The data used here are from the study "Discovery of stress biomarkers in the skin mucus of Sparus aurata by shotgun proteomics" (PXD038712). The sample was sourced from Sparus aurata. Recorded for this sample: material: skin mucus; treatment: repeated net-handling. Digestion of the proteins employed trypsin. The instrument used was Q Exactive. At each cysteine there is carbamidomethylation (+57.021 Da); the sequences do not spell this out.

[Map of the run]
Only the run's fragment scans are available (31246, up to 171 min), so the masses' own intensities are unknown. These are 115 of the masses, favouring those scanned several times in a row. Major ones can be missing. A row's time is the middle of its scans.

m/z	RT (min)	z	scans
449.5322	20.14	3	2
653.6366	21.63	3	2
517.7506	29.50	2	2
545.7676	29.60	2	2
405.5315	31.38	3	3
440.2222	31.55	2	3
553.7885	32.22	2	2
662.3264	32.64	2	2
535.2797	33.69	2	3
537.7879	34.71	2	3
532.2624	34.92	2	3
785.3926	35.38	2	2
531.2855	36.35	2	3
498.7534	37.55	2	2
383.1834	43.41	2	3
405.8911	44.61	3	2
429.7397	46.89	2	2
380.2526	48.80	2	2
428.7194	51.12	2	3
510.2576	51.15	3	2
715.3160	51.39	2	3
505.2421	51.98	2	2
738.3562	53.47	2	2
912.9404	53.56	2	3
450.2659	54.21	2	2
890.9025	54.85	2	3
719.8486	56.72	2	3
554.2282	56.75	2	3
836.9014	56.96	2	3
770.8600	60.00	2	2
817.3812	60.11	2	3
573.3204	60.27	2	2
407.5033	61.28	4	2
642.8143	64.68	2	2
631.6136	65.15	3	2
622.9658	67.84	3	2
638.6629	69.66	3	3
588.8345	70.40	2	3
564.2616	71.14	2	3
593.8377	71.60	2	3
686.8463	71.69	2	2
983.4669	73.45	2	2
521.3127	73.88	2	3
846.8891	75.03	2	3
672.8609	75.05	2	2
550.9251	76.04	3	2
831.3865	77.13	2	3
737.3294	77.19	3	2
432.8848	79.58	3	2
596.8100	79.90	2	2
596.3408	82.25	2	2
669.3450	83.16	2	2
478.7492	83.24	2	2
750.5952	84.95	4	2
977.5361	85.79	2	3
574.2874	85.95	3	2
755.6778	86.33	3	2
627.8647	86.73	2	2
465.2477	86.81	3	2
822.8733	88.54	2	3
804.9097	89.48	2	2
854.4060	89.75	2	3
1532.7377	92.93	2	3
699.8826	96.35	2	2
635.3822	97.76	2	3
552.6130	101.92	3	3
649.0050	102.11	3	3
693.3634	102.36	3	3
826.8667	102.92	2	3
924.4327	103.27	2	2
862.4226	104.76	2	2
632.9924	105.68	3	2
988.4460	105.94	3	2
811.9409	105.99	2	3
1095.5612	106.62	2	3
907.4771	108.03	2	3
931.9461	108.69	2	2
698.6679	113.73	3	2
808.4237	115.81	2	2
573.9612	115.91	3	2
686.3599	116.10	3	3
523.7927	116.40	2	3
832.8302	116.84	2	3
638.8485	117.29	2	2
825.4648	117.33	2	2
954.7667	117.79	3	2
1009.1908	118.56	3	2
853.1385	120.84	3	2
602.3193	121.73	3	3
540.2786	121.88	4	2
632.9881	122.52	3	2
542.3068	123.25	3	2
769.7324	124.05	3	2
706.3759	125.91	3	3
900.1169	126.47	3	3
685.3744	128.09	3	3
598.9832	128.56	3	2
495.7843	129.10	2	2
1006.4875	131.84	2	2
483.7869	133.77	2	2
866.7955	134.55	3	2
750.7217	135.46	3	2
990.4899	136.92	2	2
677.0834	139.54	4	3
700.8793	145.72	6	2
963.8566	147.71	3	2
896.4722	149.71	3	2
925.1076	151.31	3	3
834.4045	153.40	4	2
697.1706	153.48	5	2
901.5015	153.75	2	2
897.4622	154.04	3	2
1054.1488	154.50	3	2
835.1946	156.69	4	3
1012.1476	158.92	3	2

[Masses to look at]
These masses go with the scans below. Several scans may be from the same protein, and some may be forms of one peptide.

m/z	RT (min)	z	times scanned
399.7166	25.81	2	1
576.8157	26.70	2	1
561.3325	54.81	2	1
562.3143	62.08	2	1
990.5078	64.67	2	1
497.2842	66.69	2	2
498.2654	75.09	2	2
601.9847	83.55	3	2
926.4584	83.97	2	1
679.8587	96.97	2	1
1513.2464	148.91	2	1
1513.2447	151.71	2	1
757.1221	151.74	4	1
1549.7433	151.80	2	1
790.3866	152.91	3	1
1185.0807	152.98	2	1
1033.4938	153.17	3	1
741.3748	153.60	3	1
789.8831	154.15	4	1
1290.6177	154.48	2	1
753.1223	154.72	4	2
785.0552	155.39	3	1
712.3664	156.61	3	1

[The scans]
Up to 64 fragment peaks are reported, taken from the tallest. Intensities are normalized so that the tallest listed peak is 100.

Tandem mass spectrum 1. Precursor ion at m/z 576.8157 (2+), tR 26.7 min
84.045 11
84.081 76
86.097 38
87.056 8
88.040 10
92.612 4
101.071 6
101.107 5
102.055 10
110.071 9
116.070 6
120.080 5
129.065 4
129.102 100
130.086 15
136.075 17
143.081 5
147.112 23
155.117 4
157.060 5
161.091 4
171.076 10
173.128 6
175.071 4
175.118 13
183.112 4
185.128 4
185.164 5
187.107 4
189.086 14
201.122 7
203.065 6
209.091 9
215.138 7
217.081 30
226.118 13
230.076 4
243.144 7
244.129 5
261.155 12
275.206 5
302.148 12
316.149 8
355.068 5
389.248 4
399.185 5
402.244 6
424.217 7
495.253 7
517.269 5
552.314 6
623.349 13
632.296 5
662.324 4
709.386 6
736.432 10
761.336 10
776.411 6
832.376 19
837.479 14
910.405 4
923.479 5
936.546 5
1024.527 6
Plausible peptides: no confident match

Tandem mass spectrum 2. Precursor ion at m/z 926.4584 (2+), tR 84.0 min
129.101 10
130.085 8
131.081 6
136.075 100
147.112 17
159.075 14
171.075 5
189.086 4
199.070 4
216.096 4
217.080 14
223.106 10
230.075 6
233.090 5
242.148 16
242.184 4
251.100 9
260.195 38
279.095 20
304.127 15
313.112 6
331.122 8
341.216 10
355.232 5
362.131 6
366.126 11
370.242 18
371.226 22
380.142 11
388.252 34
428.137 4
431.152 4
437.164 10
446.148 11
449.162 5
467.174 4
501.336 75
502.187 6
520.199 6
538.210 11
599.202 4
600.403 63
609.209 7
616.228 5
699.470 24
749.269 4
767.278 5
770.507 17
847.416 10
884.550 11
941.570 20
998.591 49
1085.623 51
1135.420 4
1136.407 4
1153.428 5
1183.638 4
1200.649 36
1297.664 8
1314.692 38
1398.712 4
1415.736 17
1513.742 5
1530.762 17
Plausible peptides:
1. ASYDTNDSGGNAVVLQLK - 99%
Fragment assignments: 147.112 -> y1, 260.195 -> y2, 388.252 -> y3, 501.336 -> y4, 600.403 -> y5, 699.470 -> y6, 770.507 -> y7, 884.550 -> y8, 941.570 -> y9, 998.591 -> y10, 1085.623 -> y11, 1200.649 -> y12, 1314.692 -> y13, 1415.736 -> y14, 1530.762 -> y15, 847.416 -> y16^2+, 159.075 -> b2, 437.164 -> b4, 538.210 -> b5, 767.278 -> b7, 1153.428 -> b12, 129.101 -> y1-18, 130.085 -> y1-17, 242.184 -> y2-18, 370.242 -> y3-18, 371.226 -> y3-17, 1297.664 -> y13-17, 1398.712 -> y14-17, 1513.742 -> y15-17, 304.127 -> b3-18, 520.199 -> b5-18, 749.269 -> b7-18, 1135.420 -> b12-18, 1136.407 -> b12-17, 131.081 -> a2, 189.086 -> internal-DT-28, 199.070 -> internal-DT-18, 216.096 -> internal-TN, 217.080 -> internal-DT, 223.106 -> internal-SY-28, 230.075 -> internal-ND, 233.090 -> internal-SY-18, 242.148 -> internal-LQ, 251.100 -> internal-SY, 279.095 -> internal-YD, 313.112 -> internal-DTN-18, 331.122 -> internal-DTN, 341.216 -> internal-VLQ, 355.232 -> internal-LQL, 362.131 -> internal-YDT-18, 366.126 -> internal-SYD, 380.142 -> internal-YDT, 446.148 -> internal-DTND, 467.174 -> internal-SYDT, 136.075 -> Y immonium

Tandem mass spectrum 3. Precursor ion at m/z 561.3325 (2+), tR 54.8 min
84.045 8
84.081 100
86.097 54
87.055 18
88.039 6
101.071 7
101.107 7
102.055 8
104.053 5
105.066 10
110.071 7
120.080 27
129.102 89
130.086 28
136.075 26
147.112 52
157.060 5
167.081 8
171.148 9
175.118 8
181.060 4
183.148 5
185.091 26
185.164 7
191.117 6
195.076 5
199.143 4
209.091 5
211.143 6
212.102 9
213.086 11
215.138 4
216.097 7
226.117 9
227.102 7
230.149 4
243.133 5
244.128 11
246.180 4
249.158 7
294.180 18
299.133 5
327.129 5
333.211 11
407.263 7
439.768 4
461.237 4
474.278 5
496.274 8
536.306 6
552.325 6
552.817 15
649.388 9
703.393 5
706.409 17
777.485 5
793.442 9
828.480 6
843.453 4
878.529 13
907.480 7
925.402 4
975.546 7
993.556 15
Plausible peptides:
1. KDTKLELFK - 99%
Fragment assignments: 147.112 -> y1, 294.180 -> y2, 407.263 -> y3, 536.306 -> y4, 649.388 -> y5, 777.485 -> y6, 878.529 -> y7, 439.768 -> y7^2+, 993.556 -> y8, 244.128 -> b2, 828.480 -> b7, 975.546 -> b8, 129.102 -> y1-18, 130.086 -> y1-17, 226.117 -> b2-18, 227.102 -> b2-17, 101.107 -> a1, 552.325 -> parent-18^2+, 552.817 -> parent-17^2+, 84.045 -> E-18 immonium, 84.081 -> K-17 immonium, 86.097 -> L/I immonium, 88.039 -> D immonium, 102.055 -> E immonium, 120.080 -> F immonium
Another precursor seems to contribute: DPNSPLYSVK [z=2] - 213.086 -> b2, 246.180 -> y2, 327.129 -> b3, 333.211 -> y3, 496.274 -> y4, 706.409 -> y6, 793.442 -> y7, 907.480 -> y8

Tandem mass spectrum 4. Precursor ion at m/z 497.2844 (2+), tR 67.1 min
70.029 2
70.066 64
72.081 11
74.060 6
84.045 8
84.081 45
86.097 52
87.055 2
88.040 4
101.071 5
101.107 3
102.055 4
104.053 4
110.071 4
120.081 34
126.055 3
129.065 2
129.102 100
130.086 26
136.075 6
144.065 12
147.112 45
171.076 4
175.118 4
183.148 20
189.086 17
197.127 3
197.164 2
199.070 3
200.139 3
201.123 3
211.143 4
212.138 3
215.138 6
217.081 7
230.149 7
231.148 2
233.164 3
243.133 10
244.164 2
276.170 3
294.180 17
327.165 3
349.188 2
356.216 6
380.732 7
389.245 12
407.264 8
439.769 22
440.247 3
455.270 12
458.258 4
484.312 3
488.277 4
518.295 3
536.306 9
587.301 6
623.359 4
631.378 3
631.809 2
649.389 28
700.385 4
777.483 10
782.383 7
Against scan 3, this peptide measures about 128.10 Da lighter. Recurring here: that scan's y1, y2, y3, y4, y5, y6 and y7^2+. Moved by the same mass: scan 3's b7 to 700.385 (b6 here).
Plausible peptides:
1. DTKLELFK - 99%
Fragment assignments: 147.112 -> y1, 294.180 -> y2, 407.264 -> y3, 536.306 -> y4, 649.389 -> y5, 777.483 -> y6, 389.245 -> y6^2+, 439.769 -> y7^2+, 217.081 -> b2, 458.258 -> b4, 587.301 -> b5, 700.385 -> b6, 129.102 -> y1-18, 130.086 -> y1-17, 276.170 -> y2-18, 518.295 -> y4-18, 631.378 -> y5-18, 380.732 -> y6-17^2+, 199.070 -> b2-18, 327.165 -> b3-18, 440.247 -> b4-18, 88.040 -> a1, 189.086 -> a2, 488.277 -> parent-18^2+, 212.138 -> internal-TK-18, 215.138 -> internal-LE-28, 230.149 -> internal-TK, 243.133 -> internal-LE, 356.216 -> internal-LEL, 484.312 -> internal-KLEL, 74.060 -> T immonium, 84.045 -> E-18 immonium, 84.081 -> K-17 immonium, 86.097 -> L/I immonium, 101.107 -> K immonium, 102.055 -> E immonium, 120.081 -> F immonium

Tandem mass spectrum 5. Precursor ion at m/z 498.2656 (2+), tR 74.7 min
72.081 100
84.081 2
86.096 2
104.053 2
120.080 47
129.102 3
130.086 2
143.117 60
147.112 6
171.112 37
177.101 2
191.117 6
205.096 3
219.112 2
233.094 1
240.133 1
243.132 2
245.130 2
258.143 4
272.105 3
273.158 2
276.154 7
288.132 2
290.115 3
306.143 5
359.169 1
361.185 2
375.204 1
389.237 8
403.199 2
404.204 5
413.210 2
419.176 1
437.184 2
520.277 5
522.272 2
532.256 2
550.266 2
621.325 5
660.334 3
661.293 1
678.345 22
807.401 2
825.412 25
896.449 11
Plausible peptides:
1. VAFGTMLEK - 99%
Fragment assignments: 147.112 -> y1, 276.154 -> y2, 389.237 -> y3, 520.277 -> y4, 621.325 -> y5, 678.345 -> y6, 825.412 -> y7, 413.210 -> y7^2+, 896.449 -> y8, 171.112 -> b2, 375.204 -> b4, 129.102 -> y1-18, 130.086 -> y1-17, 258.143 -> y2-18, 660.334 -> y6-18, 807.401 -> y7-18, 404.204 -> y7-18^2+, 143.117 -> a2, 177.101 -> internal-FG-28, 191.117 -> internal-AF-28, 205.096 -> internal-FG, 219.112 -> internal-AF, 233.094 -> internal-TM, 243.132 -> internal-LE, 245.130 -> internal-ML, 272.105 -> internal-GTM-18, 288.132 -> internal-FGT-18, 290.115 -> internal-GTM, 306.143 -> internal-FGT, 403.199 -> internal-GTML, 437.184 -> internal-FGTM, 72.081 -> V immonium, 84.081 -> K-17 immonium, 86.096 -> L/I immonium, 104.053 -> M immonium, 120.080 -> F immonium

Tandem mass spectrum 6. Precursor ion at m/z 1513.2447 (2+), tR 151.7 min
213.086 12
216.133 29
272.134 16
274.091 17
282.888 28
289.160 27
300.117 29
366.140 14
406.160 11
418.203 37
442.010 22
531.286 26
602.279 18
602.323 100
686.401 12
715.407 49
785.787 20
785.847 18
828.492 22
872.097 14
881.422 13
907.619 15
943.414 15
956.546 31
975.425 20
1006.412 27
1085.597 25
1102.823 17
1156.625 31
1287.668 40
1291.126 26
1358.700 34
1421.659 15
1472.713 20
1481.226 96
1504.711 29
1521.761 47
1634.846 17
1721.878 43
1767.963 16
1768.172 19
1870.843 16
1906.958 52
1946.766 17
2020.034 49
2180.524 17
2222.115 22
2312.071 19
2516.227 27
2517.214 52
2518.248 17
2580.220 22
Plausible peptides:
1. [Acetyl]-STSKPNM[Oxidation]SDLGQSLYAMAEQLIALENR - 90%
Fragment assignments: 289.160 -> y2, 418.203 -> y3, 531.286 -> y4, 602.323 -> y5, 715.407 -> y6, 828.492 -> y7, 956.546 -> y8, 1085.597 -> y9, 1156.625 -> y10, 1287.668 -> y11, 1358.700 -> y12, 1521.761 -> y13, 1634.846 -> y14, 1721.878 -> y15, 1906.958 -> y17, 2020.034 -> y18, 2222.115 -> y20, 2580.220 -> y23, 1006.412 -> b9, 272.134 -> y2-17, 2516.227 -> y23-64, 213.086 -> b2-18, 300.117 -> b3-18, 1481.226 -> parent-64^2+, 216.133 -> internal-SK, 2517.214 -> y23-64 isotope

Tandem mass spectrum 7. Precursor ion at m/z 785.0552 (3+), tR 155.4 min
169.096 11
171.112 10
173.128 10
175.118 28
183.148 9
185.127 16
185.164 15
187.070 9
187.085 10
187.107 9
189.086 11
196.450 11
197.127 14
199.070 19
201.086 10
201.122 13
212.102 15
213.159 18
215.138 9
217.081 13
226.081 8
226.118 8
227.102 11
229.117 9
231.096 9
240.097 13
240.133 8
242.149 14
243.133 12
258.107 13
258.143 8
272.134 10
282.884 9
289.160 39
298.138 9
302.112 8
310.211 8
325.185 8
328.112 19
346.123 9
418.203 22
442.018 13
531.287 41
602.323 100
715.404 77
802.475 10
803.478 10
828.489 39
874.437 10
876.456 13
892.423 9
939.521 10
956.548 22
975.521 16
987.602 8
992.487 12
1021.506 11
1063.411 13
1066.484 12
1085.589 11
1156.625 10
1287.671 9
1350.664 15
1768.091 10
Relative to scan 6, this peptide measures about 672.33 Da lighter. The peaks in common include scan 6's y4, y5, y6, y7, y8, y9, y10 and y11.
Plausible peptides:
1. MSDLGQSLYAMAEQLIALENR - 99%
Fragment assignments: 175.118 -> y1, 289.160 -> y2, 418.203 -> y3, 531.287 -> y4, 602.323 -> y5, 715.404 -> y6, 828.489 -> y7, 956.548 -> y8, 1085.589 -> y9, 1156.625 -> y10, 1287.671 -> y11, 1066.484 -> b10, 272.134 -> y2-17, 939.521 -> y8-17, 171.112 -> internal-LG, 173.128 -> internal-SL-28, 185.127 -> internal-IA, 201.086 -> internal-AE, 201.122 -> internal-SL, 215.138 -> internal-LE-28, 229.117 -> internal-DL, 240.097 -> internal-EQ-18, 242.149 -> internal-QL, 243.133 -> internal-LE, 258.107 -> internal-EQ

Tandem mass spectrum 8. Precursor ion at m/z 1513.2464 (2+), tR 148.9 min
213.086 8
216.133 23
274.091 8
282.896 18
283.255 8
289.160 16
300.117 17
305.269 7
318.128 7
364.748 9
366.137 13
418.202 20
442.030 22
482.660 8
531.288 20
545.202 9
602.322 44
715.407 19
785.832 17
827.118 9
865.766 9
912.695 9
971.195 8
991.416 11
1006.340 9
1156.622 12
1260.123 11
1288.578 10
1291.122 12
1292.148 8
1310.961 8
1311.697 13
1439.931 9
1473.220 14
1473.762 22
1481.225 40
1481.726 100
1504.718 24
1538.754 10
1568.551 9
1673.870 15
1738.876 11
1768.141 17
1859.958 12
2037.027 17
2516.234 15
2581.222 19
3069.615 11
The same precursor as scan 6, but 3 min earlier. A modification may sit on another residue here, which would move the fragments between the two sites. The peaks in common include scan 6's y2, y3, y4, y5, y6 and y10.
Plausible peptides:
1. [Acetyl]-STSKPNMSDLGQSLYAM[Oxidation]AEQLIALENR - 85%
Fragment assignments: 289.160 -> y2, 418.202 -> y3, 531.288 -> y4, 602.322 -> y5, 715.407 -> y6, 1156.622 -> y10, 318.128 -> b3, 1288.578 -> b12, 1473.762 -> y13-64, 1673.870 -> y15-64, 2516.234 -> y23-64, 213.086 -> b2-18, 300.117 -> b3-18, 1481.225 -> parent-64^2+, 1504.718 -> parent-17^2+, 545.202 -> internal-PNMSD, 1481.726 -> parent-64^2+ isotope

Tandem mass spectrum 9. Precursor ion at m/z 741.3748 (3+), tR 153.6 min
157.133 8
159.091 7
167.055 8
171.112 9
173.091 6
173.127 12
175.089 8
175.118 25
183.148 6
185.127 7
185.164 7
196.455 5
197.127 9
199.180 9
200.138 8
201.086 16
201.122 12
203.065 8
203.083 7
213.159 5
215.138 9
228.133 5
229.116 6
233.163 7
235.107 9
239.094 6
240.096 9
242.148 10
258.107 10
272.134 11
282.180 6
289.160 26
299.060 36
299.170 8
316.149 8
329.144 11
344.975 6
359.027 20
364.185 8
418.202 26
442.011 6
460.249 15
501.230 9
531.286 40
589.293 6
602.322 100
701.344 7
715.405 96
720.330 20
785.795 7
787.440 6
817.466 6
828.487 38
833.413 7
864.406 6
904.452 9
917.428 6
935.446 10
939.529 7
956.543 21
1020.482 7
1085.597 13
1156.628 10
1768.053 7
Against scan 7, this peptide measures about 131.04 Da lighter. Recurring here: scan 7's y3, y4, y5, y6, y7, y8, y9 and y10. Moved by the same mass: that scan's b10 to 935.446 (b9 here).
Plausible peptides:
1. SDLGQSLYAMAEQLIALENR - 99%
Fragment assignments: 175.118 -> y1, 289.160 -> y2, 418.202 -> y3, 531.286 -> y4, 602.322 -> y5, 715.405 -> y6, 828.487 -> y7, 956.543 -> y8, 1085.597 -> y9, 1156.628 -> y10, 203.065 -> b2, 316.149 -> b3, 501.230 -> b5, 701.344 -> b7, 864.406 -> b8, 935.446 -> b9, 272.134 -> y2-17, 939.529 -> y8-17, 917.428 -> b9-18, 157.133 -> internal-IA-28, 171.112 -> internal-LG, 173.091 -> internal-AE-28, 173.127 -> internal-SL-28, 175.089 -> internal-AM-28, 185.127 -> internal-IA, 201.086 -> internal-AE, 201.122 -> internal-SL, 203.083 -> internal-AM, 229.116 -> internal-DL, 235.107 -> internal-YA, 240.096 -> internal-EQ-18, 242.148 -> internal-QL, 258.107 -> internal-EQ, 299.170 -> internal-LGQ, 329.144 -> internal-AEQ, 364.185 -> internal-SLY

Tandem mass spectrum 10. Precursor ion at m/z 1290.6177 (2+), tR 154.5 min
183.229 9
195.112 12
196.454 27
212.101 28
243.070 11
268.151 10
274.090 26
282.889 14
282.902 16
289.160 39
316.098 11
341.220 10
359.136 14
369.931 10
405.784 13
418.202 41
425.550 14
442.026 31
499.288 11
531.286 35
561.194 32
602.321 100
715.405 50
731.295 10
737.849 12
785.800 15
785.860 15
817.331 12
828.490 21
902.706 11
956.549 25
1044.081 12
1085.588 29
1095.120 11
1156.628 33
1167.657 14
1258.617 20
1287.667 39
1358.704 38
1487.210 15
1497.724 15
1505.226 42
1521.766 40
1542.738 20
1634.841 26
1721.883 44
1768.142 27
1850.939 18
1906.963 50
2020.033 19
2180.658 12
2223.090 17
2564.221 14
Against scan 7, the neutral mass is about 227.08 Da heavier. Shared peaks include that scan's y4, y5, y6, y7, y8, y9, y10 and y11.
Plausible peptides:
1. PNM[Oxidation]SDLGQSLYAMAEQLIALENR - 98%
Fragment assignments: 289.160 -> y2, 418.202 -> y3, 531.286 -> y4, 602.321 -> y5, 715.405 -> y6, 828.490 -> y7, 956.549 -> y8, 1085.588 -> y9, 1156.628 -> y10, 1287.667 -> y11, 1358.704 -> y12, 1521.766 -> y13, 1634.841 -> y14, 1721.883 -> y15, 1906.963 -> y17, 2020.033 -> y18, 212.101 -> b2, 359.136 -> b3, 561.194 -> b5, 731.295 -> b7, 1258.617 -> parent-64^2+

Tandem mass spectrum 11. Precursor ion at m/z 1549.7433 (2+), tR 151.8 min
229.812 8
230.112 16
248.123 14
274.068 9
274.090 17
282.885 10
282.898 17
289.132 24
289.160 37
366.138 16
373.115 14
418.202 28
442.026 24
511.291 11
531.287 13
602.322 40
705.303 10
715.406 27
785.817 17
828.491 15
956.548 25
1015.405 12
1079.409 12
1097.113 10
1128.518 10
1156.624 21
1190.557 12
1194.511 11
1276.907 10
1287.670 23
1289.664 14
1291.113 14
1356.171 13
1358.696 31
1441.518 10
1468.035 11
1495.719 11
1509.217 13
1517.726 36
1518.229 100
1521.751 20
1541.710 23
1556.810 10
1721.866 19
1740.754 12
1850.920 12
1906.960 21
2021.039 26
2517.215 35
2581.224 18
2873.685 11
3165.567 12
Compared with scan 7, the neutral mass is about 745.33 Da heavier. The peaks in common include scan 7's y3, y4, y5, y6, y7, y8, y10 and y11.
Plausible peptides:
1. MSTSKPNMSDLGQSLYAMAEQLIALENR - 90%
Fragment assignments: 289.160 -> y2, 418.202 -> y3, 531.287 -> y4, 602.322 -> y5, 715.406 -> y6, 828.491 -> y7, 956.548 -> y8, 1156.624 -> y10, 1287.670 -> y11, 1358.696 -> y12, 1521.751 -> y13, 1721.866 -> y15, 1906.960 -> y17

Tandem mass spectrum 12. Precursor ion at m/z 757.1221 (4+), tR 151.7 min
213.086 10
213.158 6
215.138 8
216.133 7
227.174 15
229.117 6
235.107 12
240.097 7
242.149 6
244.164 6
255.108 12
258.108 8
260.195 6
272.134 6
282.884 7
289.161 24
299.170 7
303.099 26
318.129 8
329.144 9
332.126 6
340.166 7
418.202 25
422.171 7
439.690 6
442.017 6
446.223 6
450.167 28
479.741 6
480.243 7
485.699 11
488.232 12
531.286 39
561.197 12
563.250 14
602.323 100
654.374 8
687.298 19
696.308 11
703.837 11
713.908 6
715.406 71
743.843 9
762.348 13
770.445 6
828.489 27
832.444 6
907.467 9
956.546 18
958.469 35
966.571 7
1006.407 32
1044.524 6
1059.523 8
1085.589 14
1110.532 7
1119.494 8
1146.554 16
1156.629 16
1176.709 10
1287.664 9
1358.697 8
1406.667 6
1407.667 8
The same neutral mass as scan 6, in a different charge state and at about the same time. Recurring here: scan 6's y5, y6, y7, y8, y9, y10, y11 and y12.
Plausible peptides:
1. [Acetyl]-STSKPNM[Oxidation]SDLGQSLYAMAEQLIALENR - 99%
Fragment assignments: 289.161 -> y2, 418.202 -> y3, 531.286 -> y4, 602.323 -> y5, 715.406 -> y6, 828.489 -> y7, 956.546 -> y8, 1085.589 -> y9, 1156.629 -> y10, 1287.664 -> y11, 1358.697 -> y12, 318.129 -> b3, 446.223 -> b4, 1006.407 -> b9, 1119.494 -> b10, 696.308 -> b13^2+, 272.134 -> y2-17, 1059.523 -> y19-17^2+, 213.086 -> b2-18, 687.298 -> b13-18^2+, 743.843 -> b14-18^2+, 216.133 -> internal-SK, 227.174 -> internal-LI, 229.117 -> internal-DL, 235.107 -> internal-YA, 240.097 -> internal-EQ-18, 242.149 -> internal-QL, 258.108 -> internal-EQ, 299.170 -> internal-LGQ, 329.144 -> internal-AEQ, 332.126 -> internal-MAE, 561.197 -> internal-PNM[Oxidation]SD

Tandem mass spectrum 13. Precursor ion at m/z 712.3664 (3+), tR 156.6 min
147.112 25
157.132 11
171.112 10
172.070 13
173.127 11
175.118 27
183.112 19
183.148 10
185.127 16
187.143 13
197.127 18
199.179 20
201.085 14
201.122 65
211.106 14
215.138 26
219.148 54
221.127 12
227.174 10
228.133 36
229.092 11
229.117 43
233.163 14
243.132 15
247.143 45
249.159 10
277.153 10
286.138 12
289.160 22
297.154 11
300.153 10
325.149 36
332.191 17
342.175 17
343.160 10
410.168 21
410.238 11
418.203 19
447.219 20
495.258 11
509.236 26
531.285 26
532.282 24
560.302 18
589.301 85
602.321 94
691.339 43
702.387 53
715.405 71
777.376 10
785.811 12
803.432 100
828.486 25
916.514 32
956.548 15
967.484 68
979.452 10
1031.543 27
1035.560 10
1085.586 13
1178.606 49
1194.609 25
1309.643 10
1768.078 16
Relative to scan 9, the neutral mass is about 87.03 Da lighter. Recurring here: that scan's y2, y3, y4, y5, y6, y7, y8 and y9. Shifted by that mass: that scan's b3 to 229.117 (b2 here), b8 to 777.376 (b7 here).
Plausible peptides:
1. DLGQSLYAMAEQLIALENR - 99%
Fragment assignments: 175.118 -> y1, 289.160 -> y2, 418.203 -> y3, 531.285 -> y4, 602.321 -> y5, 715.405 -> y6, 828.486 -> y7, 956.548 -> y8, 1085.586 -> y9, 229.117 -> b2, 286.138 -> b3, 777.376 -> b7, 979.452 -> b9, 211.106 -> b2-18, 201.122 -> a2

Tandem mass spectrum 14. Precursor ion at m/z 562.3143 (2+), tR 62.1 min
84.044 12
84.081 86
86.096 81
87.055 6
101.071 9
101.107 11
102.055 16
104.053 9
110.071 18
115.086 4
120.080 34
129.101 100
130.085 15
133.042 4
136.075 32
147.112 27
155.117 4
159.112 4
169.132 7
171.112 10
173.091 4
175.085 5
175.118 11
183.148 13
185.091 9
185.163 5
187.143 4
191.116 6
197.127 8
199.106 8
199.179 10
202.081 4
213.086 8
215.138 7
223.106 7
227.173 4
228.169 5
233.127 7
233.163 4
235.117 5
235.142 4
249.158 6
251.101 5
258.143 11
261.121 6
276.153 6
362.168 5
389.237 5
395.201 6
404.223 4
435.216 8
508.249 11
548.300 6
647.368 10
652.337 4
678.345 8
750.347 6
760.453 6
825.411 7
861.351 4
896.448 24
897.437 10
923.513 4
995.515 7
Relative to scan 5, the neutral mass is about 128.10 Da heavier. Recurring here: that scan's y1, y2, y3, y6, y7 and y8.
Plausible peptides:
1. KVAFGTMLEK - 99%
Fragment assignments: 147.112 -> y1, 276.153 -> y2, 389.237 -> y3, 678.345 -> y6, 825.411 -> y7, 896.448 -> y8, 995.515 -> y9, 228.169 -> b2, 129.101 -> y1-18, 130.085 -> y1-17, 258.143 -> y2-18, 101.107 -> a1, 84.044 -> E-18 immonium, 84.081 -> K-17 immonium, 86.096 -> L/I immonium, 102.055 -> E immonium, 104.053 -> M immonium, 120.080 -> F immonium

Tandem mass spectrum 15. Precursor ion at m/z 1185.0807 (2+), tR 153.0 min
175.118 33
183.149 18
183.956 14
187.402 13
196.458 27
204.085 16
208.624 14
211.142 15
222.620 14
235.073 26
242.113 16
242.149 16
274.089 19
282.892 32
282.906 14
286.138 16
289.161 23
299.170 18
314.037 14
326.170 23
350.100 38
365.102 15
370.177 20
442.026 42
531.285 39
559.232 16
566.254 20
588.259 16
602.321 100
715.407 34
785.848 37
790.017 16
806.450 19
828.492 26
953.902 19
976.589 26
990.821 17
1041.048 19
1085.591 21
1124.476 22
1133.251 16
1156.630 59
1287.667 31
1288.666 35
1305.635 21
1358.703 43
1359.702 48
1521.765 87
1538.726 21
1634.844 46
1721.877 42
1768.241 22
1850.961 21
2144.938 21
Relative to scan 7, the neutral mass is about 16.00 Da heavier. Recurring here: scan 7's y2, y4, y5, y6, y7, y9, y10 and y11.
Plausible peptides:
1. M[Oxidation]SDLGQSLYAMAEQLIALENR - 99%
Fragment assignments: 175.118 -> y1, 289.161 -> y2, 531.285 -> y4, 602.321 -> y5, 715.407 -> y6, 828.492 -> y7, 1085.591 -> y9, 1156.630 -> y10, 1287.667 -> y11, 1358.703 -> y12, 1521.765 -> y13, 1634.844 -> y14, 1721.877 -> y15, 235.073 -> b2, 350.100 -> b3, 242.149 -> internal-QL, 286.138 -> internal-DLG, 299.170 -> internal-LGQ, 1288.666 -> y11 isotope, 1359.702 -> y12 isotope

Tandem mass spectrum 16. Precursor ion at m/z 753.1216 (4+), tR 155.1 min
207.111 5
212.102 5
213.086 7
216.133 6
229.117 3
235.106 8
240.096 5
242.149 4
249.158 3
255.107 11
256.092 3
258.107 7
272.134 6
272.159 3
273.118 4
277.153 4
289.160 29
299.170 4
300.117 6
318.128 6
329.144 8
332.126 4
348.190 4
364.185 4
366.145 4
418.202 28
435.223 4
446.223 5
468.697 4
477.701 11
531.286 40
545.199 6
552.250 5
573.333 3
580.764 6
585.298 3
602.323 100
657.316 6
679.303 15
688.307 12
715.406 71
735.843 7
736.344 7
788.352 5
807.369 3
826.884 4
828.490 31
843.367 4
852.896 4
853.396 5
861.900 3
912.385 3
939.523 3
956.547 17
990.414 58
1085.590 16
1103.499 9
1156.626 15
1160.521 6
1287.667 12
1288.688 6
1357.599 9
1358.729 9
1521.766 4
Against scan 12, this peptide measures about 16.00 Da lighter. The peaks in common include scan 12's y4, y5, y6, y7, y8, y9, y10 and y11. Shifted by that mass, divided by the ion's charge: that scan's b9 to 990.414, b10 to 1103.499, b13^2+ to 688.307.
Plausible peptides:
1. [Acetyl]-STSKPNMSDLGQSLYAMAEQLIALENR - 99%
Fragment assignments: 289.160 -> y2, 418.202 -> y3, 531.286 -> y4, 602.323 -> y5, 715.406 -> y6, 828.490 -> y7, 956.547 -> y8, 1085.590 -> y9, 1156.626 -> y10, 1287.667 -> y11, 1521.766 -> y13, 318.128 -> b3, 446.223 -> b4, 657.316 -> b6, 788.352 -> b7, 990.414 -> b9, 1103.499 -> b10, 552.250 -> b10^2+, 1160.521 -> b11, 580.764 -> b11^2+, 688.307 -> b13^2+, 861.900 -> b16^2+, 272.134 -> y2-17, 585.298 -> y5-17, 939.523 -> y8-17, 213.086 -> b2-18, 300.117 -> b3-18, 1357.599 -> b13-18, 679.303 -> b13-18^2+, 735.843 -> b14-18^2+, 852.896 -> b16-18^2+, 207.111 -> internal-YA-28, 212.102 -> internal-PN, 216.133 -> internal-SK, 229.117 -> internal-DL, 235.106 -> internal-YA, 240.096 -> internal-EQ-18, 242.149 -> internal-QL, 249.158 -> internal-LY-28, 255.107 -> internal-GQS-18, 258.107 -> internal-EQ, 273.118 -> internal-GQS, 277.153 -> internal-LY, 299.170 -> internal-LGQ, 329.144 -> internal-AEQ, 332.126 -> internal-MAE, 348.190 -> internal-LYA, 364.185 -> internal-SLY, 366.145 -> internal-YAM, 435.223 -> internal-SLYA, 545.199 -> internal-PNMSD, 736.344 -> b14-18^2+ isotope, 853.396 -> b16-18^2+ isotope

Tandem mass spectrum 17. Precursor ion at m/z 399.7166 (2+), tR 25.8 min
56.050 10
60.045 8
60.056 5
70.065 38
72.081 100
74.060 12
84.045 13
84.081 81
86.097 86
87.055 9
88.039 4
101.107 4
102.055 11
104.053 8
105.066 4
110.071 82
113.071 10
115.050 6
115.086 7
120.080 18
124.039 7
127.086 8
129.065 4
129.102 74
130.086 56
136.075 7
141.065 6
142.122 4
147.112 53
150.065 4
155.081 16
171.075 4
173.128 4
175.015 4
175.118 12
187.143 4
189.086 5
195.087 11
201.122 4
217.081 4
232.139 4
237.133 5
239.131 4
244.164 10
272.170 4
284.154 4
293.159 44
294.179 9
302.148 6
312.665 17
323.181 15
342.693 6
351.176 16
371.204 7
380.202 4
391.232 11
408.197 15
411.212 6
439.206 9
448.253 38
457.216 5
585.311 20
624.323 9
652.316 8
Plausible peptides:
1. GGVHGPFK - 99%
Fragment assignments: 147.112 -> y1, 294.179 -> y2, 391.232 -> y3, 448.253 -> y4, 585.311 -> y5, 293.159 -> y5^2+, 342.693 -> y6^2+, 371.204 -> y7^2+, 115.050 -> b2, 351.176 -> b4, 408.197 -> b5, 652.316 -> b7, 129.102 -> y1-18, 130.086 -> y1-17, 87.055 -> a2, 323.181 -> a4, 380.202 -> a5, 624.323 -> a7, 127.086 -> internal-GP-28, 155.081 -> internal-GP, 195.087 -> internal-HG, 237.133 -> internal-VH, 302.148 -> internal-GPF, 439.206 -> internal-HGPF, 70.065 -> P immonium, 72.081 -> V immonium, 84.081 -> K-17 immonium, 101.107 -> K immonium, 110.071 -> H immonium, 120.080 -> F immonium

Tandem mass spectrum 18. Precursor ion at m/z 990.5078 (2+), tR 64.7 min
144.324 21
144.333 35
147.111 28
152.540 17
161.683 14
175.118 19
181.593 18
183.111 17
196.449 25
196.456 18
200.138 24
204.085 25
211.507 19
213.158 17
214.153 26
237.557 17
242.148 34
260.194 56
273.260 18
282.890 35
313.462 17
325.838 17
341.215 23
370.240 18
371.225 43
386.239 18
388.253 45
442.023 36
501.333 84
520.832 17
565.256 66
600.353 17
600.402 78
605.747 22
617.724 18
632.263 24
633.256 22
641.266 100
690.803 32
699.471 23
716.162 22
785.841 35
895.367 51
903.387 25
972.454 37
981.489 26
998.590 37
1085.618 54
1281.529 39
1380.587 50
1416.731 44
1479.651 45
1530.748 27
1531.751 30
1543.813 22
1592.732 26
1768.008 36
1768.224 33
Relative to scan 2, the neutral mass is about 128.10 Da heavier. Shared peaks include scan 2's y2, y3, y4, y5, y6, y10, y11 and y15. Moved by the same mass: that scan's b4 to 565.256 (b5 here), b7 to 895.367 (b8 here), b12 to 1281.529 (b13 here).
Plausible peptides:
1. KASYDTNDSGGNAVVLQLK - 99%
Fragment assignments: 147.111 -> y1, 260.194 -> y2, 388.253 -> y3, 501.333 -> y4, 600.402 -> y5, 699.471 -> y6, 998.590 -> y10, 1085.618 -> y11, 1530.748 -> y15, 200.138 -> b2, 565.256 -> b5, 895.367 -> b8, 605.747 -> b12^2+, 1281.529 -> b13, 641.266 -> b13^2+, 1380.587 -> b14, 690.803 -> b14^2+, 1479.651 -> b15, 1592.732 -> b16, 370.240 -> y3-18, 371.225 -> y3-17, 183.111 -> b2-17, 632.263 -> b13-18^2+, 981.489 -> parent-18^2+, 213.158 -> internal-VL, 214.153 -> internal-LQ-28, 242.148 -> internal-LQ, 341.215 -> internal-VLQ, 1531.751 -> y15 isotope

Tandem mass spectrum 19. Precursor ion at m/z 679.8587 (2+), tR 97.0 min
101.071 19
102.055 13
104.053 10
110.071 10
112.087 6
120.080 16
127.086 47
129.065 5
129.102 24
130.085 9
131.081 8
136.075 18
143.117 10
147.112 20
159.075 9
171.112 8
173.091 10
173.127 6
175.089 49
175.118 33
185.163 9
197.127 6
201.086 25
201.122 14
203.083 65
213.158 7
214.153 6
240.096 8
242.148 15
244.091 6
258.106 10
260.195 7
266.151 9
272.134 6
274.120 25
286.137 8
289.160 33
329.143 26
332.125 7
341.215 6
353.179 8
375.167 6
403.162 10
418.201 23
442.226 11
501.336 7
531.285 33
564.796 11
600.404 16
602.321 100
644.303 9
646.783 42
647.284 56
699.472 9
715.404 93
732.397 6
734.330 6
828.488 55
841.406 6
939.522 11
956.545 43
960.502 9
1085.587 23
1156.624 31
Relative to scan 13, the neutral mass is about 776.37 Da lighter. Shared peaks include scan 13's y2, y3, y4, y5, y6, y7, y8 and y9. Moved by the same mass: that scan's b9 to 203.083 (b2 here).
Plausible peptides:
1. AMAEQLIALENR - 99%
Fragment assignments: 175.118 -> y1, 289.160 -> y2, 418.201 -> y3, 531.285 -> y4, 602.321 -> y5, 715.404 -> y6, 828.488 -> y7, 956.545 -> y8, 1085.587 -> y9, 1156.624 -> y10, 203.083 -> b2, 274.120 -> b3, 403.162 -> b4, 644.303 -> b6, 272.134 -> y2-17, 939.522 -> y8-17, 175.089 -> a2, 375.167 -> a4, 173.091 -> internal-AE-28, 201.086 -> internal-AE, 214.153 -> internal-QL-28, 240.096 -> internal-EQ-18, 242.148 -> internal-QL, 244.091 -> internal-EN, 258.106 -> internal-EQ, 329.143 -> internal-AEQ, 332.125 -> internal-MAE, 442.226 -> internal-AEQL, 101.071 -> Q immonium, 102.055 -> E immonium, 104.053 -> M immonium, 112.087 -> R-17 immonium

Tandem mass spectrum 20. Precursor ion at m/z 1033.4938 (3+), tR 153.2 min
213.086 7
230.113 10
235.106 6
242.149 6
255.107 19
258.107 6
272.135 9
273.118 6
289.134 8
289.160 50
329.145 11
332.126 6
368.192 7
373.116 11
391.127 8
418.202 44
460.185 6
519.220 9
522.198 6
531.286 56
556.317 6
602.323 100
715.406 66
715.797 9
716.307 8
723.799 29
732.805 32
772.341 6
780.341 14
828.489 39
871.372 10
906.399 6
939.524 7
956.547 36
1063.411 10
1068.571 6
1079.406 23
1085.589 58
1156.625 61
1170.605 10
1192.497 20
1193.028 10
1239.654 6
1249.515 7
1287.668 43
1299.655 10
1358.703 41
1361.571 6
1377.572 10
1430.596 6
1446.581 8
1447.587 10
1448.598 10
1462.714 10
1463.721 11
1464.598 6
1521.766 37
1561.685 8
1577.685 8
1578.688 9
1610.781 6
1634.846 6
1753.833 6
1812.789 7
Same neutral mass as scan 11, in a different charge state. Shared peaks include scan 11's y5, y6, y7, y8, y10, y11, y12 and y13.
Plausible peptides:
1. MSTSKPNMSDLGQSLYAMAEQLIALENR - 90%
Fragment assignments: 289.160 -> y2, 418.202 -> y3, 531.286 -> y4, 602.323 -> y5, 715.406 -> y6, 828.489 -> y7, 956.547 -> y8, 1085.589 -> y9, 1156.625 -> y10, 1287.668 -> y11, 1358.703 -> y12, 1521.766 -> y13, 1634.846 -> y14, 272.135 -> y2-17, 939.524 -> y8-17, 1068.571 -> y9-17, 230.113 -> internal-EQ-28, 235.106 -> internal-YA, 242.149 -> internal-QL, 255.107 -> internal-GQS-18, 258.107 -> internal-EQ, 273.118 -> internal-GQS, 329.145 -> internal-AEQ, 332.126 -> internal-MAE, 460.185 -> internal-MAEQ

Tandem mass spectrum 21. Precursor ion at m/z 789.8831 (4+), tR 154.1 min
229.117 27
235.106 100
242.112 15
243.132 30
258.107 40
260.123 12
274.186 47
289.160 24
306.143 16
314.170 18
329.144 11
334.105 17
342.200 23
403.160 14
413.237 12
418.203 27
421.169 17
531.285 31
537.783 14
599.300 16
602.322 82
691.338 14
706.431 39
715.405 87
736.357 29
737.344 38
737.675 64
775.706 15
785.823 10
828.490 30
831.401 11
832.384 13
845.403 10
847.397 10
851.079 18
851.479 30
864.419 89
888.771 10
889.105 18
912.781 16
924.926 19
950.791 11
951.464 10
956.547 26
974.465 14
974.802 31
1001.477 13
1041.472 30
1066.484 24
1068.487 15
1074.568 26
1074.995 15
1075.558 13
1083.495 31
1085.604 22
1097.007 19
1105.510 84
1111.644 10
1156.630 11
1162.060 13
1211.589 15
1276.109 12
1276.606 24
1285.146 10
Plausible peptides:
1. [Acetyl]-MSTSKPNMSDLGQSLYAM[Oxidation]AEQLIALENR - 35%
2. [Acetyl]-MSTSKPNM[Oxidation]SDLGQSLYAMAEQLIALENR - 30%
3. [Acetyl]-M[Oxidation]STSKPNMSDLGQSLYAMAEQLIALENR - 25%
The fragments leave the site open.
Fragment assignments, taking the likeliest candidate: 289.160 -> y2, 418.203 -> y3, 531.285 -> y4, 602.322 -> y5, 715.405 -> y6, 828.490 -> y7, 956.547 -> y8, 1156.630 -> y10, 329.144 -> b6-17^2+, 314.170 -> internal-ALE, 334.105 -> internal-MSD

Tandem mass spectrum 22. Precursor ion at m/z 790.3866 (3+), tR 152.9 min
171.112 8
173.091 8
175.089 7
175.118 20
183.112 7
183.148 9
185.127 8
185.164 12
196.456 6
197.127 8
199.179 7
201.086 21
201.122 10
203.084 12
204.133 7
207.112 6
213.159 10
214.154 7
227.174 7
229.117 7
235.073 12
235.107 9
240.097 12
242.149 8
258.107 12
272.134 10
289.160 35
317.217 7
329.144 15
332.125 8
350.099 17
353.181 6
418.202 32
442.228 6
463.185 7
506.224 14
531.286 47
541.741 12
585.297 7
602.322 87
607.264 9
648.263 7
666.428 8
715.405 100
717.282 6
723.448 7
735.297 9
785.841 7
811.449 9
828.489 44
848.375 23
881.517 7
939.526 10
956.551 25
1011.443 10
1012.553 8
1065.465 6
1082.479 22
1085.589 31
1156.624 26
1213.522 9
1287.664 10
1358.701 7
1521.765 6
Same neutral mass as scan 15, at another charge and at about the same time. Shared peaks include that scan's y5, y6, y7, y9, y10, y11, y12 and y13.
Plausible peptides:
1. M[Oxidation]SDLGQSLYAMAEQLIALENR - 99%
Fragment assignments: 175.118 -> y1, 289.160 -> y2, 418.202 -> y3, 531.286 -> y4, 602.322 -> y5, 715.405 -> y6, 828.489 -> y7, 956.551 -> y8, 1085.589 -> y9, 1156.624 -> y10, 1287.664 -> y11, 1358.701 -> y12, 1521.765 -> y13, 235.073 -> b2, 350.099 -> b3, 463.185 -> b4, 648.263 -> b6, 735.297 -> b7, 848.375 -> b8, 1011.443 -> b9, 1082.479 -> b10, 1213.522 -> b11, 272.134 -> y2-17, 585.297 -> y5-17, 939.526 -> y8-17, 717.282 -> b7-18, 171.112 -> internal-LG, 173.091 -> internal-AE-28, 175.089 -> internal-AM-28, 183.112 -> internal-SL-18, 185.127 -> internal-IA, 199.179 -> internal-LI-28, 201.086 -> internal-AE, 201.122 -> internal-SL, 203.084 -> internal-AM, 207.112 -> internal-YA-28, 214.154 -> internal-QL-28, 227.174 -> internal-LI, 229.117 -> internal-DL, 235.107 -> internal-YA, 240.097 -> internal-EQ-18, 242.149 -> internal-QL, 258.107 -> internal-EQ, 329.144 -> internal-AEQ, 332.125 -> internal-MAE, 442.228 -> internal-AEQL

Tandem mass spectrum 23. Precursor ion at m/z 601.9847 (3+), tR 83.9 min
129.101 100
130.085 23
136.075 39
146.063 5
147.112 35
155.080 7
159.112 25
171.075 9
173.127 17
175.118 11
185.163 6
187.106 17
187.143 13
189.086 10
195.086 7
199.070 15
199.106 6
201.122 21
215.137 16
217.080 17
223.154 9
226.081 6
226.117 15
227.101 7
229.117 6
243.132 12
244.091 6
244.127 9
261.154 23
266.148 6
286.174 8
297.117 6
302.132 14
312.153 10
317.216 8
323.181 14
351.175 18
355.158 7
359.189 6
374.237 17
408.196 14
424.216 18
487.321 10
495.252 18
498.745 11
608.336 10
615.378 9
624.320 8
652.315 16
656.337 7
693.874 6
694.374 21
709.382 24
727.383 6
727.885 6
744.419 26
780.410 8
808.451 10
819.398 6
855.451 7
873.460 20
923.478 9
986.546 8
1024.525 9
Against scan 17, the neutral mass is about 1005.51 Da heavier. The peaks in common include that scan's b4, b5, b7 and y1.
Plausible peptides:
1. GGVHGPFKTDVTLAYNK - 99%
Fragment assignments: 147.112 -> y1, 261.154 -> y2, 424.216 -> y3, 495.252 -> y4, 608.336 -> y5, 709.382 -> y6, 808.451 -> y7, 923.478 -> y8, 1024.525 -> y9, 727.383 -> y13^2+, 351.175 -> b4, 408.196 -> b5, 652.315 -> b7, 780.410 -> b8, 498.745 -> b10^2+, 129.101 -> y1-18, 130.085 -> y1-17, 244.127 -> y2-17, 323.181 -> a4, 624.320 -> a7, 286.174 -> internal-TLA, 136.075 -> Y immonium, 727.885 -> y13^2+ isotope

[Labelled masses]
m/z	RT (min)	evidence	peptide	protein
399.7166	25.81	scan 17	GGVHGPFK	Complement C1q-like protein 4 (A0A671W0Q7)
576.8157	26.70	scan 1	unassigned	-
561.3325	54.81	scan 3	KDTKLELFK	Complement C1q-like protein 4 (A0A671W0Q7)
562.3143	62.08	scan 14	KVAFGTMLEK	Complement C1q-like protein 4 (A0A671W0Q7)
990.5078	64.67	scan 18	KASYDTNDSGGNAVVLQLK	Complement C1q-like protein 4 (A0A671W0Q7)
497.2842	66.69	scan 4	DTKLELFK	Complement C1q-like protein 4 (A0A671W0Q7)
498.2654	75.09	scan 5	VAFGTMLEK	Complement C1q-like protein 4 (A0A671W0Q7)
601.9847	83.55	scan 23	GGVHGPFKTDVTLAYNK	Complement C1q-like protein 4 (A0A671W0Q7)
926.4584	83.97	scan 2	ASYDTNDSGGNAVVLQLK	Complement C1q-like protein 4 (A0A671W0Q7)
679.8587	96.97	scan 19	AMAEQLIALENR	Complement C1q-like protein 4 (A0A671W0Q7)
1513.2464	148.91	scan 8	[Acetyl]-STSKPNMSDLGQSLYAM[Oxidation]AEQLIALENR	Complement C1q-like protein 4 (A0A671W0Q7)
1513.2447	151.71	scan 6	[Acetyl]-STSKPNM[Oxidation]SDLGQSLYAMAEQLIALENR	Complement C1q-like protein 4 (A0A671W0Q7)
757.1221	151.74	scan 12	[Acetyl]-STSKPNM[Oxidation]SDLGQSLYAMAEQLIALENR	Complement C1q-like protein 4 (A0A671W0Q7)
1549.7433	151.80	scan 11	MSTSKPNMSDLGQSLYAMAEQLIALENR	Complement C1q-like protein 4 (A0A671W0Q7)
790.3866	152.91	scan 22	M[Oxidation]SDLGQSLYAMAEQLIALENR	Complement C1q-like protein 4 (A0A671W0Q7)
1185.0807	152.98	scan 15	M[Oxidation]SDLGQSLYAMAEQLIALENR	Complement C1q-like protein 4 (A0A671W0Q7)
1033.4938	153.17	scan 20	MSTSKPNMSDLGQSLYAMAEQLIALENR	Complement C1q-like protein 4 (A0A671W0Q7)
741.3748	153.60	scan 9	SDLGQSLYAMAEQLIALENR	Complement C1q-like protein 4 (A0A671W0Q7)
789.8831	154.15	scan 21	[Acetyl]-MSTSKPNMSDLGQSLYAM[Oxidation]AEQLIALENR (site uncertain)	Complement C1q-like protein 4 (A0A671W0Q7)
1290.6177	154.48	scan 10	PNM[Oxidation]SDLGQSLYAMAEQLIALENR	Complement C1q-like protein 4 (A0A671W0Q7)
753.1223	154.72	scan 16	[Acetyl]-STSKPNMSDLGQSLYAMAEQLIALENR	Complement C1q-like protein 4 (A0A671W0Q7)
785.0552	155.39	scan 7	MSDLGQSLYAMAEQLIALENR	Complement C1q-like protein 4 (A0A671W0Q7)
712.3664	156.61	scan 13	DLGQSLYAMAEQLIALENR	Complement C1q-like protein 4 (A0A671W0Q7)

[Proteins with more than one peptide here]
- Scans 2, 3, 4, 5, 6, 7, 8, 9, 10, 11, 12, 13, 14, 15, 16, 17, 18, 19, 20, 21, 22 and 23: 15 peptides of Complement C1q-like protein 4 (LOC115589657, A0A671W0Q7). These scans cover residues 1-28, 38-64, 99-107 and 119-137 of its 175 residues.